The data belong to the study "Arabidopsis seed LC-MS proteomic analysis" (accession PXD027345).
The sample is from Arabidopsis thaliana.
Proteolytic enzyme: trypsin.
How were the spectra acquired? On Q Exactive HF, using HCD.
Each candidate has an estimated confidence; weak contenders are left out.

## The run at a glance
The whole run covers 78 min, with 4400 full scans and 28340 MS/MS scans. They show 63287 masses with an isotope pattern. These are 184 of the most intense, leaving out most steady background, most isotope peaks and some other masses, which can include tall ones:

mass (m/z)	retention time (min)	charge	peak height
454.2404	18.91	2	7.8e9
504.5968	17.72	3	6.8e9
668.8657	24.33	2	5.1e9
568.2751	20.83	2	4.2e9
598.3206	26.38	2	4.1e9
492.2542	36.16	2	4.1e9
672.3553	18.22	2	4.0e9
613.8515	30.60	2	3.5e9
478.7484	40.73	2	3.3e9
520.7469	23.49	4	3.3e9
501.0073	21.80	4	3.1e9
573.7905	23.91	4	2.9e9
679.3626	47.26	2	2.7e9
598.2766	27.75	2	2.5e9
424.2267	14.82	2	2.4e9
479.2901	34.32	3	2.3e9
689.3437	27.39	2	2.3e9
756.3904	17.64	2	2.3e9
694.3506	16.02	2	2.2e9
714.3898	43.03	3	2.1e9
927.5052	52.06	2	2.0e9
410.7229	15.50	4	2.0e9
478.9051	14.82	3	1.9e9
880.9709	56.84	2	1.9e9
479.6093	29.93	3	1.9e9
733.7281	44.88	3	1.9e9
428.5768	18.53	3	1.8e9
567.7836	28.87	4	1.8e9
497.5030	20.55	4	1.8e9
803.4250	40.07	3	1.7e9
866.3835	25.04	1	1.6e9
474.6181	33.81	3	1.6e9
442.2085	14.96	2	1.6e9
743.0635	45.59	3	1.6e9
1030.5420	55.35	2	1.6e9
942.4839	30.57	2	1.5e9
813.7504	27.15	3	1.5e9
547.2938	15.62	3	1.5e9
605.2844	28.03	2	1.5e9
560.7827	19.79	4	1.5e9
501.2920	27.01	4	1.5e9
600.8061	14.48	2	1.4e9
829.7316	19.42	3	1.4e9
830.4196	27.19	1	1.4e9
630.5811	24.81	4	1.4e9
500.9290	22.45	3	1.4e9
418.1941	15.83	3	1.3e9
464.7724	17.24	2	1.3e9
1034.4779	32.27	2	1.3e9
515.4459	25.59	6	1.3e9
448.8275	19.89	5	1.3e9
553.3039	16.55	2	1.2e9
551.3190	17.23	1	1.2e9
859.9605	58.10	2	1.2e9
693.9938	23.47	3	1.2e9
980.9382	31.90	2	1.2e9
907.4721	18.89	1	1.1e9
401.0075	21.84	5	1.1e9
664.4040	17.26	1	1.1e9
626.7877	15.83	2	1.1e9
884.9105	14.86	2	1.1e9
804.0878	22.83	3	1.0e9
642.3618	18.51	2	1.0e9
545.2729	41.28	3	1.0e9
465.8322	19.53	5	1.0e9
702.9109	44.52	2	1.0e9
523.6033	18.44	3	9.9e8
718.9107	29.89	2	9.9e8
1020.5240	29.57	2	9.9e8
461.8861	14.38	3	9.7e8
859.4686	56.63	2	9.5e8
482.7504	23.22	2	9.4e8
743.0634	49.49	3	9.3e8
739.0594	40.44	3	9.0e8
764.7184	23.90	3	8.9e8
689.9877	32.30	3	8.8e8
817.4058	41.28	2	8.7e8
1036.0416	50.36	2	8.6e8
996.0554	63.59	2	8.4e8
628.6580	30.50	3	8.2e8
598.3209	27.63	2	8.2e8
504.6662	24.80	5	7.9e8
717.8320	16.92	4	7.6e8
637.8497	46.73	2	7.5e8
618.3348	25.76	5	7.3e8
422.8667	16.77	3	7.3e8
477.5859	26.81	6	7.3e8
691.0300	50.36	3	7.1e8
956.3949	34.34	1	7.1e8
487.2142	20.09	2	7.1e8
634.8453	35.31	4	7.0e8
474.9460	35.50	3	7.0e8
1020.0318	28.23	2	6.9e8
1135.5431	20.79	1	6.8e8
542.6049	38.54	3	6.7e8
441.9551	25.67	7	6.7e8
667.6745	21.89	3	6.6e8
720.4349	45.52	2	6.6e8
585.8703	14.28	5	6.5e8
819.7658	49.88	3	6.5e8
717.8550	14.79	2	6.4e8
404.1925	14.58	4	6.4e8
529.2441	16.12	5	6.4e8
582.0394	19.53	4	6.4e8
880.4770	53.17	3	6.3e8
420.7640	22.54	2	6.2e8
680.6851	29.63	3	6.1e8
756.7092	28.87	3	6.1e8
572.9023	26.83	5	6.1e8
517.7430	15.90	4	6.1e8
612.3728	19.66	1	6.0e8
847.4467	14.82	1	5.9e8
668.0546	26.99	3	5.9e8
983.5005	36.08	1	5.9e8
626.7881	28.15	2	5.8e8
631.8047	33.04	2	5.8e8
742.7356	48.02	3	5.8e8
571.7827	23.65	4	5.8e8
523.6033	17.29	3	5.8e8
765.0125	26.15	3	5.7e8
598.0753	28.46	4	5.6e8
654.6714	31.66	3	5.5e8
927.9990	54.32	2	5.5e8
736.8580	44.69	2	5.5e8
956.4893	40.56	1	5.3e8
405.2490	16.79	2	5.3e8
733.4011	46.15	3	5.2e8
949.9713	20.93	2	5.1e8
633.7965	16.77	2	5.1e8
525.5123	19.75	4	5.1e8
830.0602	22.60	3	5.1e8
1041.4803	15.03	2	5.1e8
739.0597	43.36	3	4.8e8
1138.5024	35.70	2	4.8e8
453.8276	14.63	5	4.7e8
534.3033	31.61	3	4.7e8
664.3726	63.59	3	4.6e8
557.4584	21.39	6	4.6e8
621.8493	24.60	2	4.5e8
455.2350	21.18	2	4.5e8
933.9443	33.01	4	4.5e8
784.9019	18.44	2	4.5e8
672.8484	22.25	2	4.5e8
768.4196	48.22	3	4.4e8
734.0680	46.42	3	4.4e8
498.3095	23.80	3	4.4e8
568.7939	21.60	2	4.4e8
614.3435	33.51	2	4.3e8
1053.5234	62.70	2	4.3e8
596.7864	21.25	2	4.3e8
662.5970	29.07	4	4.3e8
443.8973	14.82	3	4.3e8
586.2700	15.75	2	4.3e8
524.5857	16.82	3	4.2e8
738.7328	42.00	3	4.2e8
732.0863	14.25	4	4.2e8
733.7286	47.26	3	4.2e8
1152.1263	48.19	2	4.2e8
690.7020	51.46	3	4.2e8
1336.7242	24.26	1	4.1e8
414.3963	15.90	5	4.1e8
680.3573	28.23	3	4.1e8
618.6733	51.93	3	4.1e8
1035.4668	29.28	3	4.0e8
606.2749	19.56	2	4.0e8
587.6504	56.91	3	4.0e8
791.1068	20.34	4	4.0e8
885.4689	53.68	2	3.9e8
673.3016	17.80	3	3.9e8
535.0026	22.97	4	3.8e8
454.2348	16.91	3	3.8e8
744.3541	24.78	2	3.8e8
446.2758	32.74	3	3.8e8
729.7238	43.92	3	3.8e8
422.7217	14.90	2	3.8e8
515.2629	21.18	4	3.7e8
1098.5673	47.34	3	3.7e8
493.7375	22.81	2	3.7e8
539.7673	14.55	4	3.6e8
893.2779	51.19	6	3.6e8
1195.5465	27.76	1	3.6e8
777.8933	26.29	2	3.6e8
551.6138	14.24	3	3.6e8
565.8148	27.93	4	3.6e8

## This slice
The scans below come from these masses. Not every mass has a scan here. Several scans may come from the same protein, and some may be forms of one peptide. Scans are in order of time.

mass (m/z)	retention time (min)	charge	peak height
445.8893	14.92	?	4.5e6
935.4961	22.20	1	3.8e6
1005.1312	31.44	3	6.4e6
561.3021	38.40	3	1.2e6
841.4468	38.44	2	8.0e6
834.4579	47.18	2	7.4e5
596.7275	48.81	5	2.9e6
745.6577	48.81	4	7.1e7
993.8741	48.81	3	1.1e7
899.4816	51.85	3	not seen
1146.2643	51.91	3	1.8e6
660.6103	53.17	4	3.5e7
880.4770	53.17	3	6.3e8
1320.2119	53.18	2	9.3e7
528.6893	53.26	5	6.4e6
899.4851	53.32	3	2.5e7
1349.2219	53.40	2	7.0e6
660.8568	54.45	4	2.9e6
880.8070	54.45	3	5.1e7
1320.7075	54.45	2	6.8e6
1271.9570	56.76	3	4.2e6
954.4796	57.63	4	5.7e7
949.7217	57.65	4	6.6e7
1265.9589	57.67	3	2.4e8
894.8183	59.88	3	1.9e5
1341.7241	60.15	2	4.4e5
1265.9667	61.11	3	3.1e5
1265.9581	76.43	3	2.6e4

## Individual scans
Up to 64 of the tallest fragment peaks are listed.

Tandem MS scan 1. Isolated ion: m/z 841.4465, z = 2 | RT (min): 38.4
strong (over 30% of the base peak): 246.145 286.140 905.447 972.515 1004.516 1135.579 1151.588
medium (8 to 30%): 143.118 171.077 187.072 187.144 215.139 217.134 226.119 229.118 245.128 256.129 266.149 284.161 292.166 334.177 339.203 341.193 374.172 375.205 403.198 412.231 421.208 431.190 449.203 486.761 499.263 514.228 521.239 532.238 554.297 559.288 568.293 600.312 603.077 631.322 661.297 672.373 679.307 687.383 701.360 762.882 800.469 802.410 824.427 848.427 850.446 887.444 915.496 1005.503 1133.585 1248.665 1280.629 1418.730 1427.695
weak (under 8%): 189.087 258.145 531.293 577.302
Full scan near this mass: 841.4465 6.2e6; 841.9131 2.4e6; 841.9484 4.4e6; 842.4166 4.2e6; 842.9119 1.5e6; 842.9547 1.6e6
Peptide: ADVYKPQLGYISTLN [confident]
Protein: 12S seed storage protein CRA1 (CRA1, P15455)
Interpreted peaks: 1135.58 (b10); 972.52 (b9); 286.14 (b3); 246.15 (y2); 672.37 (internal-PQLGYI); 559.29 (b5-H2O); 915.50 (b8); 1248.67 (b11); 1418.73 (b13-H2O); 449.20 (b4); 486.76 (b9++); 229.12 (y2-NH3); 339.20 (internal-PQL); 802.41 (b7); 568.29 (b10++); 187.07 (b2); 421.21 (a4); 334.18 (internal-LGY); 431.19 (b4-H2O); 258.15 (a3); 577.30 (b5)

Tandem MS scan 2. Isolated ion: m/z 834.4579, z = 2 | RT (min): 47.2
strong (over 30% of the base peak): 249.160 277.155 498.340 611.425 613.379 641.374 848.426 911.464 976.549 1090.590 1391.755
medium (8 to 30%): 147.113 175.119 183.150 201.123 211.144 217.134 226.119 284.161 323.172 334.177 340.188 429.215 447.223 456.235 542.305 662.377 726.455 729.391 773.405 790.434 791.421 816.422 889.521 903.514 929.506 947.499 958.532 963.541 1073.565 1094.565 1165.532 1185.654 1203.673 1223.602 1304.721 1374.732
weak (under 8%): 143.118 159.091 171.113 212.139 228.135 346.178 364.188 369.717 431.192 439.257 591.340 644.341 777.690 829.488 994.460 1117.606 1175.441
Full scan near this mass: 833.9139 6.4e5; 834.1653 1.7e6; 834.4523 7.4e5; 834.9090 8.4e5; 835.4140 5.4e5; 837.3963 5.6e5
Peptide: YISTLNSYDLPILR [confident]
Protein: 12S seed storage protein CRA1 (CRA1, P15455)
Interpreted peaks: 1090.59 (y9); 249.16 (a2); 1391.76 (y12); 611.43 (y5); 976.55 (y8); 498.34 (y4); 277.16 (b2); 1203.67 (y10); 889.52 (y7); 726.46 (y6); 1304.72 (y11); 175.12 (y1); 183.15 (internal-LP-CO); 447.22 (b4-H2O); 1073.57 (y9-NH3); 1185.65 (y10-H2O); 211.14 (internal-LP); 958.53 (y8-H2O); 1374.73 (y12-NH3); 201.12 (internal-IS); 346.18 (b3-H2O); 439.26 (internal-DLPI); 228.14 (internal-LN); 364.19 (b3)

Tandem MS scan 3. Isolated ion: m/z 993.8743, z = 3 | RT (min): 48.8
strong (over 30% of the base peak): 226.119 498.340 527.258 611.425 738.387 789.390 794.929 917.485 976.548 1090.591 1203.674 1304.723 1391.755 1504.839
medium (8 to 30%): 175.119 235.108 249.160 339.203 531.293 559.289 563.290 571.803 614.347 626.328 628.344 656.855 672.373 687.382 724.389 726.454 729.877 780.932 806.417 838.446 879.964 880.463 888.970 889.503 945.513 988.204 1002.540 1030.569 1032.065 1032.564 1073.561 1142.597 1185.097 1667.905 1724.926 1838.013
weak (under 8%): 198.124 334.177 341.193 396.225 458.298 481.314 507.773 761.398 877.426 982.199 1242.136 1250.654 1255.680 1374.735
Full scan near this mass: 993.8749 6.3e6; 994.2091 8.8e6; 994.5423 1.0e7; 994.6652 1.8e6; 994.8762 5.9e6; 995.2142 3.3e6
Relative to scan 2, this peptide measures about 1311.70 Da heavier. The peaks in common include that scan's y4, y5, y6, y8, y9, y10, y11 and y12.
Peptide: PSRADVYKPQLGYISTLNSYDLPILR [confident]
Protein: 12S seed storage protein CRA1 (CRA1, P15455)
Interpreted peaks: 917.49 (b8); 1391.76 (y12); 611.43 (y5); 1090.59 (y9); 789.39 (b7); 226.12 (internal-PQ); 738.39 (b13++); 498.34 (y4); 976.55 (y8); 794.93 (b14++); 527.26 (b5); 1504.84 (y13); 1203.67 (y10); 1304.72 (y11); 1724.93 (y15); 626.33 (b6); 628.34 (b11++); 988.20 (precursor-NH3+++); 339.20 (internal-PQL); 1032.56 (y18++ iso1); 726.45 (y6); 175.12 (y1); 559.29 (internal-PQLGY); 656.86 (b12++); 1032.07 (y18++); 1185.10 (b21++); 838.45 (b15++); 1667.91 (y14); 945.51 (b17++); 888.97 (b16++); 563.29 (b10-NH3++); 672.37 (internal-PQLGYI); 880.46 (b16-NH3++); 571.80 (b10++); 1838.01 (y16); 1073.56 (y9-NH3); 1002.54 (b18++); 729.88 (b13-NH3++); 687.38 (y12-H2O++); 1142.60 (b10); 879.96 (b16-H2O++); 761.40 (a7); 396.23 (internal-PQLG); 1374.74 (y12-NH3); 198.12 (internal-PQ-CO); 507.77 (b9++); 341.19 (b3); 481.31 (y4-NH3); 334.18 (internal-LGY); 1255.68 (b11)

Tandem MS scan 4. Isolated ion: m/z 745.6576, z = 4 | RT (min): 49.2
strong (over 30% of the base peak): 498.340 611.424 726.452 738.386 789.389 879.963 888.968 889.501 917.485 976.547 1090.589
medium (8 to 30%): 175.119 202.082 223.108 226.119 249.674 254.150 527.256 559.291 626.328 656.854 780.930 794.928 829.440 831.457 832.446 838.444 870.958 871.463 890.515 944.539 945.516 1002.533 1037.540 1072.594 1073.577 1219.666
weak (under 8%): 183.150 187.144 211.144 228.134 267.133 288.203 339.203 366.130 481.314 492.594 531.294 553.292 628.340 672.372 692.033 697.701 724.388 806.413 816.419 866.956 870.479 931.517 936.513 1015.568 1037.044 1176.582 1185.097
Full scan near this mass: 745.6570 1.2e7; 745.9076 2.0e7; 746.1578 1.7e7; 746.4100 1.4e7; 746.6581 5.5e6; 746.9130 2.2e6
The same neutral mass as scan 3, in a different charge state and at about the same time. The peaks in common include that scan's b18++, b21++, y1, y4, y5, y6, y8 and y9.
Peptide: PSRADVYKPQLGYISTLNSYDLPILR [confident]
Protein: 12S seed storage protein CRA1 (CRA1, P15455)
Interpreted peaks: 498.34 (y4); 726.45 (y6); 611.42 (y5); 738.39 (b13++); 1090.59 (y9); 976.55 (y8); 879.96 (b16-H2O++); 917.49 (b8); 888.97 (b16++); 789.39 (b7); 794.93 (b14++); 829.44 (b15-H2O++); 945.52 (b17++); 175.12 (y1); 626.33 (b6); 838.44 (b15++); 226.12 (internal-PQ); 656.85 (b12++); 527.26 (b5); 1002.53 (b18++); 1037.54 (b19-NH3++); 249.67 (y4++); 202.08 (internal-NS); 559.29 (internal-PQLGY); 481.31 (y4-NH3); 936.51 (b17-H2O++); 339.20 (internal-PQL); 672.37 (internal-PQLGYI); 366.13 (internal-SYD); 288.20 (y2); 628.34 (b11++); 228.13 (internal-LN); 211.14 (internal-LP); 1176.58 (b21-NH3++); 492.59 (b13+++); 1185.10 (b21++); 1037.04 (b19-H2O++); 697.70 (b19+++); 183.15 (internal-LP-CO)

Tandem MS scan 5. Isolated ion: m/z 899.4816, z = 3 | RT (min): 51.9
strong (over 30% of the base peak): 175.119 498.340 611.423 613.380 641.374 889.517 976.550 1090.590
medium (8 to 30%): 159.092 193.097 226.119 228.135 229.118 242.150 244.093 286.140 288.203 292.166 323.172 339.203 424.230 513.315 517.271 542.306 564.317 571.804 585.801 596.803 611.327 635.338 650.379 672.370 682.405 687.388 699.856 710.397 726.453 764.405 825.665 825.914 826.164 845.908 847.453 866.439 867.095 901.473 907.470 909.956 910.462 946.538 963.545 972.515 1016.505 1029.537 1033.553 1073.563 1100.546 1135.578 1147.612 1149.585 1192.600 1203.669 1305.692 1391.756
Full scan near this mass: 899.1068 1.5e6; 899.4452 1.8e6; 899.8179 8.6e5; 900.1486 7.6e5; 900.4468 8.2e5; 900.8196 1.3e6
Peptide: ADVYK(cam)PQLGYISTLNSYDLPILR [possible] / (cam)-ADVYKPQLGYISTLNSYDLPILR [unlikely] / AD(cam)VYKPQLGYISTLNSYDLPILR [unlikely]
The fragments leave the site open.
Protein: 12S seed storage protein CRA1 (CRA1, P15455), if the peptide is right
Interpreted peaks, assuming the first: 498.34 (y4); 611.42 (y5); 1090.59 (y9); 889.52 (y7); 976.55 (y8); 175.12 (y1); 972.52 (b8); 1192.60 (b10); 726.45 (y6); 286.14 (b3); 1391.76 (y12); 1073.56 (y9-NH3); 1203.67 (y10); 1305.69 (b11); 288.20 (y2); 339.20 (internal-PQL); 596.80 (b10++); 1029.54 (b9); 672.37 (internal-PQLGYI)

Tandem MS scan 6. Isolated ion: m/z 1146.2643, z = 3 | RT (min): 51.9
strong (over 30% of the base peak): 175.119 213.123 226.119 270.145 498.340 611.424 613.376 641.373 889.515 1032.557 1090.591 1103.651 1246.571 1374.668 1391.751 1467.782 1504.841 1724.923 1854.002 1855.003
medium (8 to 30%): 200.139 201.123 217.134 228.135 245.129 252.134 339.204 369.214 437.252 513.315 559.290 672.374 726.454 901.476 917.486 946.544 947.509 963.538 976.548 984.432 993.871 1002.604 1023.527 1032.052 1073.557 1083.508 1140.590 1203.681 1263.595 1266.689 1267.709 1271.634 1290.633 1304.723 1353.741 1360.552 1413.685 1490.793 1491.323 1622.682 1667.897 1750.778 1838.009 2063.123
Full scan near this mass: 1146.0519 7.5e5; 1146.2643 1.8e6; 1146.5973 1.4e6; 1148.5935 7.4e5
Against scan 4, the neutral mass is about 457.17 Da heavier. Recurring here: that scan's y1, y4, y5, y6, y8 and y9. Shifted by that mass, divided by the ion's charge: that scan's b5 to 984.43 (b9 here), b6 to 1083.51 (b10 here), b7 to 1246.57 (b11 here), b8 to 1374.67 (b12 here), b14++ to 1023.53 (b18++ here).
Peptide: NLDDPSRADVYKPQLGYISTLNSYDLPILR [confident]
Protein: 12S seed storage protein CRA1 (CRA1, P15455)
Interpreted peaks: 889.52 (y7); 611.42 (y5); 1391.75 (y12); 1374.67 (b12); 1090.59 (y9); 226.12 (internal-PQ); 1724.92 (y15); 1246.57 (b11); 498.34 (y4); 1504.84 (y13); 175.12 (y1); 1304.72 (y11); 976.55 (y8); 1203.68 (y10); 1083.51 (b10); 1140.59 (precursor-NH3+++); 339.20 (internal-PQL); 984.43 (b9); 1023.53 (b18++); 1838.01 (y16); 2063.12 (y18); 1667.90 (y14); 726.45 (y6); 559.29 (internal-PQLGY); 228.14 (b2); 200.14 (a2); 672.37 (internal-PQLGYI); 1413.69 (b25++); 201.12 (internal-IS); 1073.56 (y9-NH3)

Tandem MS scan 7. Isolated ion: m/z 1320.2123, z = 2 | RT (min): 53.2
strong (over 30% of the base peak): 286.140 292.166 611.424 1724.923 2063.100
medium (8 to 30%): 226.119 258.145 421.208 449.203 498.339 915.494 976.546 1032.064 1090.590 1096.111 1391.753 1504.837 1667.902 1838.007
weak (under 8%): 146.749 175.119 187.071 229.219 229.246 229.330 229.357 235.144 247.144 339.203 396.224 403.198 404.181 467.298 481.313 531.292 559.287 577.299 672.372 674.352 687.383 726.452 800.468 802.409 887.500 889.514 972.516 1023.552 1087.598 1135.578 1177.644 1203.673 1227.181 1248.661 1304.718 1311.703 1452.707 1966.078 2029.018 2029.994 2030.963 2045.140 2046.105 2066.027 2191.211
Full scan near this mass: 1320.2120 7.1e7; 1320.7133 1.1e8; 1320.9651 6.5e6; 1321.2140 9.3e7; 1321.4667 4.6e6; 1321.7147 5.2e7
Relative to scan 3, this peptide measures about 340.19 Da lighter. Recurring here: scan 3's y10, y11, y12, y13, y14, y15, y16 and y18++. Shifted by that mass: that scan's b5 to 187.07 (b2 here), b6 to 286.14 (b3 here), b7 to 449.20 (b4 here), b8 to 577.30 (b5 here), b10 to 802.41 (b7 here).
Peptide: ADVYKPQLGYISTLNSYDLPILR [confident]
Protein: 12S seed storage protein CRA1 (CRA1, P15455)
Interpreted peaks: 286.14 (b3); 611.42 (y5); 292.17 (internal-YK); 1724.92 (y15); 1391.75 (y12); 498.34 (y4); 449.20 (b4); 421.21 (a4); 1096.11 (y19++); 1504.84 (y13); 1838.01 (y16); 1032.06 (y18++); 976.55 (y8); 915.49 (b8); 226.12 (internal-PQ); 1090.59 (y9); 1667.90 (y14); 258.15 (a3); 175.12 (y1); 339.20 (internal-PQL); 559.29 (b5-H2O); 1304.72 (y11); 2046.11 (y18-NH3); 1203.67 (y10); 1227.18 (y21++); 802.41 (b7); 672.37 (internal-PQLGYI); 1311.70 (precursor-NH3++); 674.35 (b6); 726.45 (y6); 467.30 (internal-KPQL); 1248.66 (b11); 577.30 (b5); 1135.58 (b10); 1966.08 (y17); 1087.60 (y19-NH3++); 887.50 (a8); 889.51 (y7); 2191.21 (y19); 1177.64 (y20++); 481.31 (y4-NH3); 187.07 (b2); 972.52 (b9); 1023.55 (y18-NH3++); 396.22 (internal-PQLG)

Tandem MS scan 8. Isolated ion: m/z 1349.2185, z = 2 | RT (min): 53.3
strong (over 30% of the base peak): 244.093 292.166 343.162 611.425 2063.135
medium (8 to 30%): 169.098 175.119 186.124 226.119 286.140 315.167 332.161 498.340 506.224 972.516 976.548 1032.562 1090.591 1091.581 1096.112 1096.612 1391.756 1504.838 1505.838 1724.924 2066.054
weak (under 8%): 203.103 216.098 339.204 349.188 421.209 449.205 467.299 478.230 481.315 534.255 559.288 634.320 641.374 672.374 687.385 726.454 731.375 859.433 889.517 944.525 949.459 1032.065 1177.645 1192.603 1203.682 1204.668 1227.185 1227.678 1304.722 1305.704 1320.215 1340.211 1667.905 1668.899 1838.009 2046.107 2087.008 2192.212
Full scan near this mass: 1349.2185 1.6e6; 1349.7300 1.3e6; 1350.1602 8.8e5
Relative to scan 7, the neutral mass is about 58.01 Da heavier. Shared peaks include that scan's y10, y11, y12, y13, y14, y15, y16 and y18++.
Peptide: ADVYK(cm)PQLGYISTLNSYDLPILR [likely]
Protein: 12S seed storage protein CRA1 (CRA1, P15455), if the peptide is right
Interpreted peaks: 611.43 (y5); 2063.14 (y18); 498.34 (y4); 976.55 (y8); 1724.92 (y15); 286.14 (b3); 1391.76 (y12); 175.12 (y1); 226.12 (internal-PQ); 1032.56 (y18++ iso1); 1505.84 (y13 iso1); 315.17 (internal-LNS); 1504.84 (y13); 1090.59 (y9); 339.20 (internal-PQL); 1838.01 (y16); 1032.07 (y18++); 1668.90 (y14 iso1); 672.37 (internal-PQLGYI); 559.29 (internal-PQLGY); 726.45 (y6); 889.52 (y7); 1667.91 (y14); 478.23 (internal-LNSY); 2087.01 (b18); 1304.72 (y11); 2046.11 (y18-NH3); 1340.21 (precursor-H2O++); 1203.68 (y10); 449.21 (b4); 421.21 (a4); 481.32 (y4-NH3)

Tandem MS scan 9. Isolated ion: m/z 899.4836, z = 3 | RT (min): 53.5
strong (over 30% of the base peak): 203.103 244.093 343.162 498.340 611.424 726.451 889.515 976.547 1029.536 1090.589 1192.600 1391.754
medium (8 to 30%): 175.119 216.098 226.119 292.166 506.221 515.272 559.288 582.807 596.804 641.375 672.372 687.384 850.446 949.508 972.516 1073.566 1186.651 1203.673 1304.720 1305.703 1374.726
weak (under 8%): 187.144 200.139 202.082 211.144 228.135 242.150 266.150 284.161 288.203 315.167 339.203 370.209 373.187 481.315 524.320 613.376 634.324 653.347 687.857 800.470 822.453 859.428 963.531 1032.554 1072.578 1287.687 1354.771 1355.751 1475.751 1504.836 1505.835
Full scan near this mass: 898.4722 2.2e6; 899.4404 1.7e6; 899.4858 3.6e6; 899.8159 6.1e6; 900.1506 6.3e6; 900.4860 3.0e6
Compared with scan 7, the neutral mass is about 57.02 Da heavier. The peaks in common include that scan's y6, y7, y8, y9, y10, y11, y12 and y13. Shifted by that mass: that scan's b2 to 244.09, b3 to 343.16, b4 to 506.22, b5 to 634.32, b7 to 859.43.
Peptide: (cam)-ADVYKPQLGYISTLNSYDLPILR [likely] / AD(cam)VYKPQLGYISTLNSYDLPILR [unlikely]
The fragments leave the site open.
Protein: 12S seed storage protein CRA1 (CRA1, P15455), if the peptide is right
Interpreted peaks, assuming the first: 1090.59 (y9); 611.42 (y5); 244.09 (b2); 498.34 (y4); 976.55 (y8); 343.16 (b3); 1192.60 (b10); 1029.54 (b9); 889.52 (y7); 726.45 (y6); 1391.75 (y12); 1203.67 (y10); 596.80 (b10++); 1073.57 (y9-NH3); 175.12 (y1); 515.27 (b9++); 1304.72 (y11); 216.10 (a2); 972.52 (b8); 506.22 (b4); 559.29 (internal-PQLGY); 672.37 (internal-PQLGYI); 226.12 (internal-PQ); 292.17 (internal-YK); 1186.65 (y10-NH3); 481.32 (y4-NH3); 315.17 (a3); 859.43 (b7); 1072.58 (y9-H2O); 339.20 (internal-PQL); 288.20 (y2); 242.15 (internal-QL); 653.35 (b11++); 228.14 (internal-LN); 202.08 (internal-NS); 687.86 (b12-H2O++); 634.32 (b5); 200.14 (internal-LN-CO); 211.14 (internal-LP); 1505.84 (y13 iso1); 1475.75 (b13-H2O); 1504.84 (y13)

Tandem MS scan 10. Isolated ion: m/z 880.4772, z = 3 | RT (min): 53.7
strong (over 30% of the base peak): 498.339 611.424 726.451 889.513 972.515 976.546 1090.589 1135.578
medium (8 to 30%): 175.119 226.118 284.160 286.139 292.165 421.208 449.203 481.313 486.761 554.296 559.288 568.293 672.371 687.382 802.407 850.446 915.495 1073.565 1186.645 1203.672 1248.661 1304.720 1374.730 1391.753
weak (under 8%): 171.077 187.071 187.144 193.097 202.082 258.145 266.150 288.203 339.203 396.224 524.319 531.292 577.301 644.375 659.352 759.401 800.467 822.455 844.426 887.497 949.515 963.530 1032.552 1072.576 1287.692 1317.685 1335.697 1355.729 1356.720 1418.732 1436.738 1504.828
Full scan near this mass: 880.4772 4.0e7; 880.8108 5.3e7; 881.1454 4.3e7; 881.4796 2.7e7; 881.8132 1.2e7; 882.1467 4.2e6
Same neutral mass as scan 7, at another charge and at about the same time. Shared peaks include scan 7's y6, y7, y8, y9, y10, y11, y12 and y13.
Peptide: ADVYKPQLGYISTLNSYDLPILR [confident]
Protein: 12S seed storage protein CRA1 (CRA1, P15455)
Interpreted peaks: 1090.59 (y9); 611.42 (y5); 1135.58 (b10); 498.34 (y4); 976.55 (y8); 972.52 (b9); 889.51 (y7); 726.45 (y6); 1391.75 (y12); 286.14 (b3); 1073.57 (y9-NH3); 1203.67 (y10); 1248.66 (b11); 292.17 (internal-YK); 175.12 (y1); 1304.72 (y11); 672.37 (internal-PQLGYI); 559.29 (b5-H2O); 915.50 (b8); 1374.73 (y12-NH3); 449.20 (b4); 568.29 (b10++); 481.31 (y4-NH3); 1186.65 (y10-NH3); 226.12 (internal-PQ); 486.76 (b9++); 802.41 (b7); 421.21 (a4); 339.20 (internal-PQL); 1418.73 (b13-H2O); 1072.58 (y9-H2O); 1287.69 (y11-NH3); 187.07 (b2); 288.20 (y2); 577.30 (b5); 1436.74 (b13); 202.08 (internal-NS); 258.15 (a3); 1504.83 (y13); 396.22 (internal-PQLG); 1335.70 (b12); 1317.69 (b12-H2O); 659.35 (b12-H2O++); 887.50 (a8)

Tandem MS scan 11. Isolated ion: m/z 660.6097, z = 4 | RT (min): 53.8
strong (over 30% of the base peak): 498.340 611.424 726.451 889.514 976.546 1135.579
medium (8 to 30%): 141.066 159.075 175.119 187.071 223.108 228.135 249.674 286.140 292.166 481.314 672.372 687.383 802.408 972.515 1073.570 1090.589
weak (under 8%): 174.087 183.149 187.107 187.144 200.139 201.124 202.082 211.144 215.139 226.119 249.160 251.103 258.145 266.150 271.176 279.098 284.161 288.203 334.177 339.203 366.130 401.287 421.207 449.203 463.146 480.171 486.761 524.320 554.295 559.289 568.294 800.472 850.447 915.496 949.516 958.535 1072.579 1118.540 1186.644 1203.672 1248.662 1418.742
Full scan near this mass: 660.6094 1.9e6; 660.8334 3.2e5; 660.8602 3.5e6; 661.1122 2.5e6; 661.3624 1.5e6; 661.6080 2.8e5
Same neutral mass as scan 10, at another charge and at about the same time. Recurring here: that scan's y2, y4, y5, y6, y7, y8, y9 and y10.
Peptide: ADVYKPQLGYISTLNSYDLPILR [confident]
Protein: 12S seed storage protein CRA1 (CRA1, P15455)
Interpreted peaks: 498.34 (y4); 726.45 (y6); 611.42 (y5); 889.51 (y7); 1135.58 (b10); 976.55 (y8); 1090.59 (y9); 972.52 (b9); 286.14 (b3); 187.07 (b2); 249.67 (y4++); 175.12 (y1); 292.17 (internal-YK); 159.08 (a2); 1073.57 (y9-NH3); 802.41 (b7); 223.11 (internal-SY-CO); 481.31 (y4-NH3); 672.37 (internal-PQLGYI); 228.14 (internal-LN); 568.29 (b10++); 401.29 (y3); 202.08 (internal-NS); 915.50 (b8); 559.29 (b5-H2O); 288.20 (y2); 1072.58 (y9-H2O); 226.12 (internal-PQ); 1248.66 (b11); 187.14 (internal-TL-CO); 449.20 (b4); 486.76 (b9++); 366.13 (internal-SYD); 183.15 (internal-LP-CO); 279.10 (internal-YD); 339.20 (internal-PQL); 201.12 (internal-IS); 211.14 (internal-LP); 421.21 (a4); 200.14 (internal-LN-CO); 958.54 (y8-H2O); 334.18 (internal-LGY); 251.10 (internal-SY); 1186.64 (y10-NH3); 258.15 (a3); 1418.74 (b13-H2O); 174.09 (internal-NS-CO); 480.17 (internal-NSYD); 1203.67 (y10); 215.14 (internal-TL); 271.18 (y2-NH3)

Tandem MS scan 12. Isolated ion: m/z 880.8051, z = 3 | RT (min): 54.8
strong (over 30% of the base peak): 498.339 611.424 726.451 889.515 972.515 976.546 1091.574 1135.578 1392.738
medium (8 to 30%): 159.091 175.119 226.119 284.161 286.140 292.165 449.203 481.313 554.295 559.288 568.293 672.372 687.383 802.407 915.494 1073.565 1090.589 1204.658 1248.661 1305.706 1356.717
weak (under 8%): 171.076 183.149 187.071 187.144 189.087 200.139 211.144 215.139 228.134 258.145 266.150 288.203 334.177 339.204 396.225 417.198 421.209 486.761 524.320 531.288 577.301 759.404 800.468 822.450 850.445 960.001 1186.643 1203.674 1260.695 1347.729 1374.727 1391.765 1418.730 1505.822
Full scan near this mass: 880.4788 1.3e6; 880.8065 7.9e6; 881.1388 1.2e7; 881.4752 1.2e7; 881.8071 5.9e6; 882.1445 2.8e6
Compared with scan 7, the neutral mass is about 0.98 Da heavier. The peaks in common include scan 7's b10, b11, y1, y4, y5, y6, y7 and y8. Moved by the same mass: scan 7's y9 to 1091.57, y10 to 1204.66, y11 to 1305.71, y12 to 1392.74, y13 to 1505.82.
Peptide: ADVYKPQLGYISTLN(deam)SYDLPILR [confident]
Protein: 12S seed storage protein CRA1 (CRA1, P15455)
Interpreted peaks: 1091.57 (y9); 611.42 (y5); 498.34 (y4); 976.55 (y8); 1135.58 (b10); 972.52 (b9); 726.45 (y6); 889.52 (y7); 1392.74 (y12); 1204.66 (y10); 286.14 (b3); 175.12 (y1); 1305.71 (y11); 1248.66 (b11); 915.49 (b8); 292.17 (internal-YK); 559.29 (b5-H2O); 1073.57 (y9-H2O); 672.37 (internal-PQLGYI); 449.20 (b4); 226.12 (internal-PQ); 802.41 (b7); 568.29 (b10++); 481.31 (y4-NH3); 187.14 (internal-TL-CO); 421.21 (a4); 486.76 (b9++); 339.20 (internal-PQL); 1374.73 (y12-H2O); 187.07 (b2); 288.20 (y2); 1418.73 (b13-H2O); 417.20 (internal-STLN(deam)); 577.30 (b5); 189.09 (internal-ST); 183.15 (internal-LP-CO); 211.14 (internal-LP); 1186.64 (y10-H2O); 215.14 (internal-TL); 258.15 (a3); 1505.82 (y13); 171.08 (internal-ST-H2O); 334.18 (internal-LGY); 396.23 (internal-PQLG)

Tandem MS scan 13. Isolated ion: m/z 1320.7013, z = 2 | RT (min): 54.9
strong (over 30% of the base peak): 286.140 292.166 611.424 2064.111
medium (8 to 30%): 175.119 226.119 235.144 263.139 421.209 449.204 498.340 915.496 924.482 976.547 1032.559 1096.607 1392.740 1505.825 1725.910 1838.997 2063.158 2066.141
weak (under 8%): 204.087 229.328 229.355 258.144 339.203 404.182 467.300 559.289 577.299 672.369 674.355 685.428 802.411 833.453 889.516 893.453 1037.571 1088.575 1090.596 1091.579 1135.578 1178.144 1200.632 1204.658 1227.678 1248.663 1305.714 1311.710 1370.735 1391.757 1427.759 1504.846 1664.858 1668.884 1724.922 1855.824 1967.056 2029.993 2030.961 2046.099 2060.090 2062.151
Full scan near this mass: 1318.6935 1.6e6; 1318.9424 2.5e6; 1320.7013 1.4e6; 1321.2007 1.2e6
The same neutral mass as scan 12, at another charge and at about the same time. Recurring here: scan 12's y5, y7, y8, y9, y10, y11, y12 and y13.
Peptide: ADVYKPQLGYISTLN(deam)SYDLPILR [confident]
Protein: 12S seed storage protein CRA1 (CRA1, P15455)
Interpreted peaks: 2064.11 (y18); 286.14 (b3); 611.42 (y5); 292.17 (internal-YK); 1725.91 (y15); 976.55 (y8); 1392.74 (y12); 1096.61 (y19++); 498.34 (y4); 449.20 (b4); 421.21 (a4); 263.14 (internal-VY); 1505.83 (y13); 1032.56 (y18++); 235.14 (internal-VY-CO); 1839.00 (y16); 915.50 (b8); 226.12 (internal-PQ); 175.12 (y1); 1227.68 (y21++); 1091.58 (y9); 258.14 (a3); 1668.88 (y14); 2029.99 (b18); 339.20 (internal-PQL); 672.37 (internal-PQLGYI); 1305.71 (y11); 1204.66 (y10); 559.29 (b5-H2O); 1248.66 (b11); 889.52 (y7); 577.30 (b5); 802.41 (b7); 1664.86 (b15); 1178.14 (y20++); 1135.58 (b10); 467.30 (internal-KPQL); 1967.06 (y17); 674.36 (b6); 2046.10 (y18-H2O); 1311.71 (precursor-H2O++)

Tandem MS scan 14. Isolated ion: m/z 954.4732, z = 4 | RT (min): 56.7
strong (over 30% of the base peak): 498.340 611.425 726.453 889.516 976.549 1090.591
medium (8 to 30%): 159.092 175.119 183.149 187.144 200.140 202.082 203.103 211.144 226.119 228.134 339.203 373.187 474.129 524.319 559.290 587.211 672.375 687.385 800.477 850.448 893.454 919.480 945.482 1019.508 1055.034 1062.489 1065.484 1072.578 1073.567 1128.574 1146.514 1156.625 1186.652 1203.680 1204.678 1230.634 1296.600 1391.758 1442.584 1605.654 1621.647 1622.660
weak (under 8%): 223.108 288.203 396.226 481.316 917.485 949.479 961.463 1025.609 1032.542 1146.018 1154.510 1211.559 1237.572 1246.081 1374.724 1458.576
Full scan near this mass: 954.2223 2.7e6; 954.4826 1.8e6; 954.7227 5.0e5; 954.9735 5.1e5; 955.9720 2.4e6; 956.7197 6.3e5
Peptide: C(cam)TDNLDDPSRADVYKPQ(deam)LGYISTLNSYDLPILR via the M+1 peak [likely] / C(cam)TDN(deam)LDDPSRADVYKPQLGYISTLNSYDLPILR via the M+1 peak [unlikely]
Protein: 12S seed storage protein CRA1 (CRA1, P15455), if the peptide is right
Interpreted peaks, assuming the first: 498.34 (y4); 1090.59 (y9); 726.45 (y6); 611.43 (y5); 889.52 (y7); 976.55 (y8); 1073.57 (y9-NH3); 175.12 (y1); 228.13 (internal-NL); 1605.65 (b14-NH3); 200.14 (internal-NL-CO); 1204.68 (y10 iso1); 1146.51 (b20-H2O++); 1072.58 (y9-H2O); 1203.68 (y10); 1391.76 (y12); 474.13 (b4-NH3); 1442.58 (b13-NH3); 587.21 (b5-NH3); 202.08 (internal-NS); 1186.65 (y10-NH3); 183.15 (internal-LP-CO); 1065.48 (b19-NH3++); 211.14 (internal-LP); 288.20 (y2); 1374.72 (y12-NH3); 481.32 (y4-NH3)

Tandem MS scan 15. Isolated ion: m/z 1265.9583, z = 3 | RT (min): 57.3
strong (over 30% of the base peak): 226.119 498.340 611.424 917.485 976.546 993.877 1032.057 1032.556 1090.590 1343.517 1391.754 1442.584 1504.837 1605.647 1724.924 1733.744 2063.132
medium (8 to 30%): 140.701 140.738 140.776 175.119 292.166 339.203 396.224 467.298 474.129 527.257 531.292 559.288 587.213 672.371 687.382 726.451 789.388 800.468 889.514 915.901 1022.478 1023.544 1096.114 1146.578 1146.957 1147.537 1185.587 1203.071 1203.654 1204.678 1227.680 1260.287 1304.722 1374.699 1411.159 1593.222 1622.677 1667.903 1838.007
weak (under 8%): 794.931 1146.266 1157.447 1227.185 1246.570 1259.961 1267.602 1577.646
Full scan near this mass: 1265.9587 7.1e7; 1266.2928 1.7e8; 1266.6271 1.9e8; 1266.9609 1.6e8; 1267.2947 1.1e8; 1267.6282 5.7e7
Compared with scan 6, the neutral mass is about 359.08 Da heavier. Recurring here: that scan's y9, y11, y12, y13, y14, y15, y16 and y18. Shifted by that mass: that scan's b2 to 587.21 (b5 here), b9 to 1343.52 (b12 here), b10 to 1442.58 (b13 here), b11 to 1605.65 (b14 here), b12 to 1733.74 (b15 here).
Peptide: C(pyrocam)TDNLDDPSRADVYKPQLGYISTLNSYDLPILR [likely]
Protein: 12S seed storage protein CRA1 (CRA1, P15455), if the peptide is right
Interpreted peaks: 611.42 (y5); 1391.75 (y12); 1733.74 (b15); 1032.56 (y18++ iso1); 1605.65 (b14); 1724.92 (y15); 1343.52 (b12); 1090.59 (y9); 1442.58 (b13); 1504.84 (y13); 1032.06 (y18++); 498.34 (y4); 976.55 (y8); 226.12 (internal-PQ); 2063.13 (y18); 1304.72 (y11); 339.20 (internal-PQL); 474.13 (b4); 1260.29 (precursor-NH3+++); 1838.01 (y16); 1667.90 (y14); 559.29 (internal-PQLGY); 587.21 (b5); 672.37 (internal-PQLGYI); 175.12 (y1); 1096.11 (y19++); 889.51 (y7); 1593.22 (b28++); 292.17 (internal-YK); 726.45 (y6); 467.30 (internal-KPQL); 1227.68 (y21++ iso1); 1023.54 (y18-NH3++); 396.22 (internal-PQLG); 527.26 (internal-PSRAD); 915.90 (b16++); 1577.65 (a14); 1157.45 (b10); 1227.19 (y21++); 1146.27 (y30+++); 1246.57 (b22++); 1259.96 (precursor-H2O+++)

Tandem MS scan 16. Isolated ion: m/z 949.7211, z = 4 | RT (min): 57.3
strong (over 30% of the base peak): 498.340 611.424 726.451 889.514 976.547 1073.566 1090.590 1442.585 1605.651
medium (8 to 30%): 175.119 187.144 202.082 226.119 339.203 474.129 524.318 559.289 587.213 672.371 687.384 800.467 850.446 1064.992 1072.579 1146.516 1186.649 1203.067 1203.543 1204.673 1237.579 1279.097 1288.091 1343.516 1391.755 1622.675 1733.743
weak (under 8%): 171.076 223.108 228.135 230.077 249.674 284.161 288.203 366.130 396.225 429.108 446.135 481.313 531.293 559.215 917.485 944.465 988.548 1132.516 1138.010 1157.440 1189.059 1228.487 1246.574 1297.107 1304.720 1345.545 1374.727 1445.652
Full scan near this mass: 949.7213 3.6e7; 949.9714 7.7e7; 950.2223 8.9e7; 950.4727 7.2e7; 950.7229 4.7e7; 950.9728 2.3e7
Compared with scan 6, the neutral mass is about 359.08 Da heavier. Shared peaks include that scan's y4, y5, y6, y7, y8, y9, y11 and y12. Moved by the same mass: that scan's b2 to 587.21 (b5 here), b9 to 1343.52 (b12 here), b10 to 1442.59 (b13 here), b11 to 1605.65 (b14 here), b12 to 1733.74 (b15 here).
Peptide: C(pyrocam)TDNLDDPSRADVYKPQLGYISTLNSYDLPILR [likely]
Protein: 12S seed storage protein CRA1 (CRA1, P15455), if the peptide is right
Interpreted peaks: 498.34 (y4); 1090.59 (y9); 726.45 (y6); 611.42 (y5); 889.51 (y7); 976.55 (y8); 1605.65 (b14); 1442.59 (b13); 1073.57 (y9-NH3); 474.13 (b4); 587.21 (b5); 1146.52 (b20++); 1343.52 (b12); 1288.09 (b23-H2O++); 1733.74 (b15); 175.12 (y1); 226.12 (internal-PQ); 1064.99 (b19++); 559.29 (internal-PQLGY); 672.37 (internal-PQLGYI); 1072.58 (y9-H2O); 339.20 (internal-PQL); 1203.07 (b21++); 1237.58 (b22-H2O++); 202.08 (internal-NS); 1186.65 (y10-NH3); 1391.76 (y12); 1374.73 (y12-NH3); 481.31 (y4-NH3); 288.20 (y2); 249.67 (y4++); 366.13 (internal-SYD); 446.14 (a4); 1138.01 (b20-NH3++); 1297.11 (b23++); 228.14 (internal-NL); 1246.57 (b22++); 396.23 (internal-PQLG); 559.22 (a5); 1228.49 (b11); 1304.72 (y11); 1445.65 (b26-NH3++); 230.08 (internal-DN)

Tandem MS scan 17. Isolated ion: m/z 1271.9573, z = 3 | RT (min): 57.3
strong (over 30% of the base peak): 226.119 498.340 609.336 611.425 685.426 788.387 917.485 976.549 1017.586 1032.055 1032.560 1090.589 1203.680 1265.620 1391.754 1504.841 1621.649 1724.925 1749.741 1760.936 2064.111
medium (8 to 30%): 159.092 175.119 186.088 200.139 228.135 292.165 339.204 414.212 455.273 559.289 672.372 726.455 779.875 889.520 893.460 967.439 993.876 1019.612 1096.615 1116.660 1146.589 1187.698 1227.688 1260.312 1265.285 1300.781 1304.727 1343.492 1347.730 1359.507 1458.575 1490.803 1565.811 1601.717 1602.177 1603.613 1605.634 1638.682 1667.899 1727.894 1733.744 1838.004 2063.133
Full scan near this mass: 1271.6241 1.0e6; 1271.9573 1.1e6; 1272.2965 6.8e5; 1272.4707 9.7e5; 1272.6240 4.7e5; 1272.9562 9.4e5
Compared with scan 12, this peptide measures about 1173.46 Da heavier. The peaks in common include that scan's y1, y4, y5, y6, y7 and y8.
Peptide: C(cam)TDNLDDPSRADVYKPQ(deam)LGYISTLNSYDLPILR [possible] / C(cam)TDNLDDPSR(cit)ADVYKPQLGYISTLNSYDLPILR [possible]
The fragments leave the site open.
Protein: 12S seed storage protein CRA1 (CRA1, P15455)
Interpreted peaks, assuming the first: 611.43 (y5); 1391.75 (y12); 1032.56 (y18++); 1724.93 (y15); 1090.59 (y9); 498.34 (y4); 1504.84 (y13); 976.55 (y8); 2064.11 (y18); 1203.68 (y10); 175.12 (y1); 1304.73 (y11); 1733.74 (b15-NH3); 1096.62 (y19++); 1490.80 (y26++); 1838.00 (y16); 1605.63 (b14-NH3); 200.14 (internal-NL-CO); 1667.90 (y14); 1146.59 (y30+++); 889.52 (y7); 292.17 (internal-YK); 1227.69 (y21++); 726.46 (y6); 228.14 (internal-NL)

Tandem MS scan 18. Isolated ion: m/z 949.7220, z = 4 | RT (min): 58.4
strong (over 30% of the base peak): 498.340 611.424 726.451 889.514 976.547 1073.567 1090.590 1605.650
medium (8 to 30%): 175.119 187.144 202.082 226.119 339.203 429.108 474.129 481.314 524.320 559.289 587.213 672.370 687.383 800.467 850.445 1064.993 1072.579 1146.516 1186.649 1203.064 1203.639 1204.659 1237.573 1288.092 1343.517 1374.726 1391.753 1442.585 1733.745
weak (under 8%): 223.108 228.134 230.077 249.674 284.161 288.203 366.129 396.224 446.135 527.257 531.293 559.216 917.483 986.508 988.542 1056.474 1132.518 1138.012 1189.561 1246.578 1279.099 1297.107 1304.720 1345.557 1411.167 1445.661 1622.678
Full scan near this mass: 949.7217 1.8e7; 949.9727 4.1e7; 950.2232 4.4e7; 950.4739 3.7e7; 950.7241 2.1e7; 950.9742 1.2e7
Compared with scan 6, this peptide measures about 359.09 Da heavier. Shared peaks include scan 6's y4, y5, y6, y7, y8, y9, y11 and y12. Moved by the same mass: scan 6's b2 to 587.21 (b5 here), b9 to 1343.52 (b12 here), b10 to 1442.59 (b13 here), b11 to 1605.65 (b14 here), b12 to 1733.75 (b15 here).
Peptide: C(pyrocam)TDNLDDPSRADVYKPQLGYISTLNSYDLPILR [likely]
Protein: 12S seed storage protein CRA1 (CRA1, P15455), if the peptide is right
Interpreted peaks: 1090.59 (y9); 498.34 (y4); 726.45 (y6); 611.42 (y5); 976.55 (y8); 889.51 (y7); 1605.65 (b14); 1073.57 (y9-NH3); 1442.59 (b13); 474.13 (b4); 587.21 (b5); 1146.52 (b20++); 1343.52 (b12); 1288.09 (b23-H2O++); 175.12 (y1); 1733.75 (b15); 226.12 (internal-PQ); 1064.99 (b19++); 202.08 (internal-NS); 672.37 (internal-PQLGYI); 339.20 (internal-PQL); 559.29 (internal-PQLGY); 1203.06 (b21++); 1072.58 (y9-H2O); 1391.75 (y12); 1237.57 (b22-H2O++); 481.31 (y4-NH3); 1186.65 (y10-NH3); 1374.73 (y12-NH3); 288.20 (y2); 228.13 (internal-NL); 1445.66 (b26-NH3++); 249.67 (y4++); 1138.01 (b20-NH3++); 1246.58 (b22++); 396.22 (internal-PQLG); 446.14 (a4); 1297.11 (b23++); 1304.72 (y11); 230.08 (internal-DN); 366.13 (internal-SYD); 559.22 (a5); 1056.47 (b19-NH3++); 527.26 (internal-PSRAD)

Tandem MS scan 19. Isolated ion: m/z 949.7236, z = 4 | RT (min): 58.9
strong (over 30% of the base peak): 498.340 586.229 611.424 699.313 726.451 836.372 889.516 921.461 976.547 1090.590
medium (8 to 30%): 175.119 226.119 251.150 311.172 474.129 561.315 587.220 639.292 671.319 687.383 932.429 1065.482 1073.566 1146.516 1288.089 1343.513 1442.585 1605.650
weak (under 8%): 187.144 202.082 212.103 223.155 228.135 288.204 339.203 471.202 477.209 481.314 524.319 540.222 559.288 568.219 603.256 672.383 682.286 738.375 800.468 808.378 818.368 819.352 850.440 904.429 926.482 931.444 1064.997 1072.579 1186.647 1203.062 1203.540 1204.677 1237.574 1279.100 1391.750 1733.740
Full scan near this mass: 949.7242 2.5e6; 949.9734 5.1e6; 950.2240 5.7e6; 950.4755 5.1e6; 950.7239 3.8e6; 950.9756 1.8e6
Relative to scan 6, the neutral mass is about 359.09 Da heavier. Recurring here: scan 6's y1, y4, y5, y6, y7, y8, y9 and y12. Moved by the same mass, divided by the ion's charge: that scan's b9 to 1343.51 (b12 here), b10 to 1442.59 (b13 here), b11 to 1605.65 (b14 here), b12 to 1733.74 (b15 here), b18++ to 1203.06 (b21++ here).
Peptide: C(cam)TDN(-nh3)LDDPSRADVYKPQLGYISTLNSYDLPILR [likely]
Protein: 12S seed storage protein CRA1 (CRA1, P15455), if the peptide is right
Interpreted peaks: 498.34 (y4); 1090.59 (y9); 726.45 (y6); 611.42 (y5); 889.52 (y7); 976.55 (y8); 1605.65 (b14); 1073.57 (y9-NH3); 474.13 (b4); 1146.52 (b20++); 1442.59 (b13); 175.12 (y1); 1288.09 (b23-H2O++); 226.12 (internal-PQ); 1343.51 (b12); 559.29 (internal-PQLGY); 202.08 (internal-NS); 339.20 (internal-PQL); 1203.06 (b21++); 1733.74 (b15); 1072.58 (y9-H2O); 1237.57 (b22-H2O++); 1391.75 (y12); 1186.65 (y10-NH3); 481.31 (y4-NH3); 288.20 (y2); 228.14 (internal-LN)

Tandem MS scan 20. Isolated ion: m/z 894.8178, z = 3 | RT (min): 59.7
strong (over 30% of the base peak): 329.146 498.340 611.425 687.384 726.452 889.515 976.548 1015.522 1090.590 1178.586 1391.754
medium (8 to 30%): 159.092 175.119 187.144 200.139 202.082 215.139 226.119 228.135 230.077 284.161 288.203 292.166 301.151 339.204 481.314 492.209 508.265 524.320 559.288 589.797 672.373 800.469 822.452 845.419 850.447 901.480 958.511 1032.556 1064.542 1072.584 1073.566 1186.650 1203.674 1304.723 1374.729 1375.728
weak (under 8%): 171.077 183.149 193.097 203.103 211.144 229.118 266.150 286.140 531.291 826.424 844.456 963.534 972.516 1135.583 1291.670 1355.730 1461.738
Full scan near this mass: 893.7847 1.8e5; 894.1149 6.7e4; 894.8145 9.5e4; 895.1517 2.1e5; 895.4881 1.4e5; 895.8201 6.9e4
Against scan 7, the neutral mass is about 43.02 Da heavier. Shared peaks include scan 7's y5, y6, y7, y8, y9, y10, y11 and y12. Moved by the same mass: that scan's b7 to 845.42, b9 to 1015.52, b10 to 1178.59, b11 to 1291.67.
Peptide: (carb)-ADVYKPQLGYISTLNSYDLPILR [probable]
Protein: 12S seed storage protein CRA1 (CRA1, P15455)
Interpreted peaks: 1090.59 (y9); 611.43 (y5); 498.34 (y4); 329.15 (b3); 976.55 (y8); 1015.52 (b9); 889.52 (y7); 726.45 (y6); 1178.59 (b10); 1391.75 (y12); 301.15 (a3); 1073.57 (y9-NH3); 175.12 (y1); 1203.67 (y10); 230.08 (b2); 187.14 (internal-TL-CO); 492.21 (b4); 508.27 (b9++); 292.17 (internal-YK); 845.42 (b7); 559.29 (internal-PQLGY); 226.12 (internal-PQ); 1304.72 (y11); 1375.73 (y12-NH3 iso1); 672.37 (internal-PQLGYI); 200.14 (internal-LN-CO); 228.14 (internal-LN); 1374.73 (y12-NH3); 215.14 (internal-TL); 481.31 (y4-NH3); 589.80 (b10++); 288.20 (y2); 1186.65 (y10-NH3); 202.08 (a2); 1072.58 (y9-H2O); 339.20 (internal-PQL); 1461.74 (b13-H2O); 1291.67 (b11); 211.14 (internal-LP); 229.12 (internal-DL); 183.15 (internal-LP-CO)

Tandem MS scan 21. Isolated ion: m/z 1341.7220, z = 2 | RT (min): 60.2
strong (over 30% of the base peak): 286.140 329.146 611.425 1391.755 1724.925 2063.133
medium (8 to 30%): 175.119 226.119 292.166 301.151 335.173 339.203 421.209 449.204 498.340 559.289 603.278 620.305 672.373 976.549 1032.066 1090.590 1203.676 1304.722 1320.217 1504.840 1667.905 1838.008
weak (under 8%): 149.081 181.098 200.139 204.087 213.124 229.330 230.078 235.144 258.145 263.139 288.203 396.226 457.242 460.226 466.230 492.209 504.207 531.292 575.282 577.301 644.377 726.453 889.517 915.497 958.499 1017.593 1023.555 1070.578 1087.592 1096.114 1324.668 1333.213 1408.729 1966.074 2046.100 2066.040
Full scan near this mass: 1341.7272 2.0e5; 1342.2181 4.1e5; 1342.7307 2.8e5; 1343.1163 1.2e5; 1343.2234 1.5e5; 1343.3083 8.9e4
Same neutral mass as scan 20, in a different charge state. Recurring here: scan 20's y5, y6, y7, y8, y9, y10, y11 and y12.
Peptide: (carb)-ADVYKPQLGYISTLNSYDLPILR [probable]
Protein: 12S seed storage protein CRA1 (CRA1, P15455)
Interpreted peaks: 2063.13 (y18); 611.43 (y5); 329.15 (b3); 1724.93 (y15); 1391.76 (y12); 498.34 (y4); 292.17 (internal-YK); 1504.84 (y13); 226.12 (internal-PQ); 1032.07 (y18++); 1090.59 (y9); 301.15 (a3); 1838.01 (y16); 175.12 (y1); 339.20 (internal-PQL); 672.37 (internal-PQLGYI); 603.28 (b5-NH3); 1667.91 (y14); 976.55 (y8); 559.29 (internal-PQLGY); 1304.72 (y11); 421.21 (internal-GYIS); 620.31 (b5); 1203.68 (y10); 1096.11 (y19++); 492.21 (b4); 726.45 (y6); 230.08 (b2); 2046.10 (y18-NH3); 889.52 (y7); 396.23 (internal-PQLG); 1023.56 (y18-NH3++); 1966.07 (y17); 288.20 (y2); 1087.59 (y19-NH3++); 263.14 (internal-VY); 235.14 (internal-VY-CO); 958.50 (b8)

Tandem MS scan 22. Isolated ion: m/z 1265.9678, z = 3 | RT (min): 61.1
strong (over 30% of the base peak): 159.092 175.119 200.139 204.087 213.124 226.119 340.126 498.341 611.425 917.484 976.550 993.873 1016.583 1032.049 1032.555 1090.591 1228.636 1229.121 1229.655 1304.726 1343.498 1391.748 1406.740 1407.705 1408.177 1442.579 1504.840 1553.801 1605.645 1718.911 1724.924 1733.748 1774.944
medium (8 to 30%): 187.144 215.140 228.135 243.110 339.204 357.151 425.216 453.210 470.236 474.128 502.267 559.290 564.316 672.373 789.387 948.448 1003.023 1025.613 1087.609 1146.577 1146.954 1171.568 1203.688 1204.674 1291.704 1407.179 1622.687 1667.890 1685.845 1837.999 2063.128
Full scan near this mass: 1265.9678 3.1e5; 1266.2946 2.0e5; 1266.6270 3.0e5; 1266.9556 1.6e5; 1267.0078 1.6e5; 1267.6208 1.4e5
Against scan 6, this peptide measures about 359.11 Da heavier. Recurring here: scan 6's y10, y11, y12, y13, y14, y15, y16 and y18. Shifted by that mass: that scan's b12 to 1733.75 (b15 here).
Peptide: C(pyrocam)TDNLDDPSRADVYKPQLGYISTLNSYDLPILR [likely]
Protein: 12S seed storage protein CRA1 (CRA1, P15455), if the peptide is right
Interpreted peaks: 611.43 (y5); 1391.75 (y12); 1032.56 (y18++ iso1); 1733.75 (b15); 226.12 (internal-PQ); 1090.59 (y9); 1605.65 (b14); 1724.92 (y15); 1032.05 (y18++); 498.34 (y4); 1718.91 (y30++); 1442.58 (b13); 1504.84 (y13); 1343.50 (b12); 200.14 (internal-NL-CO); 976.55 (y8); 175.12 (y1); 1304.73 (y11); 228.14 (internal-NL); 2063.13 (y18); 1203.69 (y10); 339.20 (internal-PQL); 187.14 (internal-TL-CO); 1838.00 (y16); 559.29 (internal-PQLGY); 1087.61 (y19-NH3++); 672.37 (internal-PQLGYI); 1667.89 (y14); 474.13 (b4); 215.14 (internal-TL)

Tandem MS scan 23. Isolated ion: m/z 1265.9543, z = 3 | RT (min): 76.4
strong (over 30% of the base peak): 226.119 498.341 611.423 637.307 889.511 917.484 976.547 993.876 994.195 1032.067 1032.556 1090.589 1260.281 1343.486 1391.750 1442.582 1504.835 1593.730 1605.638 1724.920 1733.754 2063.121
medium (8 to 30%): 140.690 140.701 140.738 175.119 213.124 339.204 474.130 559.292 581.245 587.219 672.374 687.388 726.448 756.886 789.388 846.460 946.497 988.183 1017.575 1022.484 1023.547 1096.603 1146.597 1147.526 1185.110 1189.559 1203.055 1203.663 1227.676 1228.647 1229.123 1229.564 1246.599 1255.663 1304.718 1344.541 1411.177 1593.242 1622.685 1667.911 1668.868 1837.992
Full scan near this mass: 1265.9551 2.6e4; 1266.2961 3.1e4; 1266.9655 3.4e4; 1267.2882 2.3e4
Relative to scan 6, the neutral mass is about 359.07 Da heavier. The peaks in common include that scan's y10, y11, y12, y13, y14, y15, y16 and y18. Shifted by that mass, divided by the ion's charge: scan 6's b2 to 587.22 (b5 here), b10 to 1442.58 (b13 here), b11 to 1605.64 (b14 here), b12 to 1733.75 (b15 here), b18++ to 1203.06 (b21++ here).
Peptide: C(cam)TDN(-nh3)LDDPSRADVYKPQLGYISTLNSYDLPILR [likely]
Protein: 12S seed storage protein CRA1 (CRA1, P15455), if the peptide is right
Interpreted peaks: 611.42 (y5); 1391.75 (y12); 1733.75 (b15); 1605.64 (b14); 1724.92 (y15); 1090.59 (y9); 1504.84 (y13); 1442.58 (b13); 1260.28 (precursor-NH3+++); 1032.07 (y18++); 498.34 (y4); 226.12 (internal-PQ); 2063.12 (y18); 889.51 (y7); 976.55 (y8); 1304.72 (y11); 339.20 (internal-PQL); 1837.99 (y16); 1203.66 (y10); 587.22 (b5); 1667.91 (y14); 474.13 (b4); 1593.24 (b28++); 1023.55 (y18-NH3++); 1203.06 (b21++); 175.12 (y1); 672.37 (internal-PQLGYI); 726.45 (y6)

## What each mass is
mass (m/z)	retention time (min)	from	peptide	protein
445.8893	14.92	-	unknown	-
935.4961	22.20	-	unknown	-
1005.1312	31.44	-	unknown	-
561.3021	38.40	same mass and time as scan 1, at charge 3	ADVYKPQLGYISTLN	CRA1
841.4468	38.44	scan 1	ADVYKPQLGYISTLN	CRA1
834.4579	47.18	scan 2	YISTLNSYDLPILR	CRA1
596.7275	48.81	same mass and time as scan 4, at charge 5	PSRADVYKPQLGYISTLNSYDLPILR	CRA1
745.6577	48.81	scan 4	PSRADVYKPQLGYISTLNSYDLPILR	CRA1
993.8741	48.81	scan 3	PSRADVYKPQLGYISTLNSYDLPILR	CRA1
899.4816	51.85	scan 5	ADVYK(cam)PQLGYISTLNSYDLPILR (only a guess)	CRA1, if the peptide is right
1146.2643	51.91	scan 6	NLDDPSRADVYKPQLGYISTLNSYDLPILR	CRA1
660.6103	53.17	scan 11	ADVYKPQLGYISTLNSYDLPILR	CRA1
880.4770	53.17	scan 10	ADVYKPQLGYISTLNSYDLPILR	CRA1
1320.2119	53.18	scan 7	ADVYKPQLGYISTLNSYDLPILR	CRA1
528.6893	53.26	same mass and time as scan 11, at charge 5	ADVYKPQLGYISTLNSYDLPILR	CRA1
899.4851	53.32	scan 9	(cam)-ADVYKPQLGYISTLNSYDLPILR (uncertain)	CRA1, if the peptide is right
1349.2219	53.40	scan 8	ADVYK(cm)PQLGYISTLNSYDLPILR (uncertain)	CRA1, if the peptide is right
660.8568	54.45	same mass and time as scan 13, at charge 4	ADVYKPQLGYISTLN(deam)SYDLPILR	CRA1
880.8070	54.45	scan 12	ADVYKPQLGYISTLN(deam)SYDLPILR	CRA1
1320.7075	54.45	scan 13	ADVYKPQLGYISTLN(deam)SYDLPILR	CRA1
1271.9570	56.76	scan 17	C(cam)TDNLDDPSRADVYKPQ(deam)LGYISTLNSYDLPILR (site uncertain)	CRA1
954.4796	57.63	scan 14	C(cam)TDNLDDPSRADVYKPQ(deam)LGYISTLNSYDLPILR via the M+1 peak (uncertain)	CRA1, if the peptide is right
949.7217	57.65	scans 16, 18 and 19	C(pyrocam)TDNLDDPSRADVYKPQLGYISTLNSYDLPILR (uncertain)	CRA1, if the peptide is right
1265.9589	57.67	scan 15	C(pyrocam)TDNLDDPSRADVYKPQLGYISTLNSYDLPILR (uncertain)	CRA1, if the peptide is right
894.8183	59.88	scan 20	(carb)-ADVYKPQLGYISTLNSYDLPILR	CRA1
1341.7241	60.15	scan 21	(carb)-ADVYKPQLGYISTLNSYDLPILR	CRA1
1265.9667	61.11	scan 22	C(pyrocam)TDNLDDPSRADVYKPQLGYISTLNSYDLPILR (uncertain)	CRA1, if the peptide is right
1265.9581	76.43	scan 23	C(cam)TDN(-nh3)LDDPSRADVYKPQLGYISTLNSYDLPILR (uncertain)	CRA1, if the peptide is right

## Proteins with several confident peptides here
- Scans 1, 2, 3, 4, 6, 7, 10, 11, 12, 13, 17, 20 and 21: 6 peptides of 12S seed storage protein CRA1 (CRA1, P15455). These scans cover residues 293-325 of its 472 residues. Scans 5, 8, 9, 14, 15, 16, 18, 19, 22 and 23 may belong here too.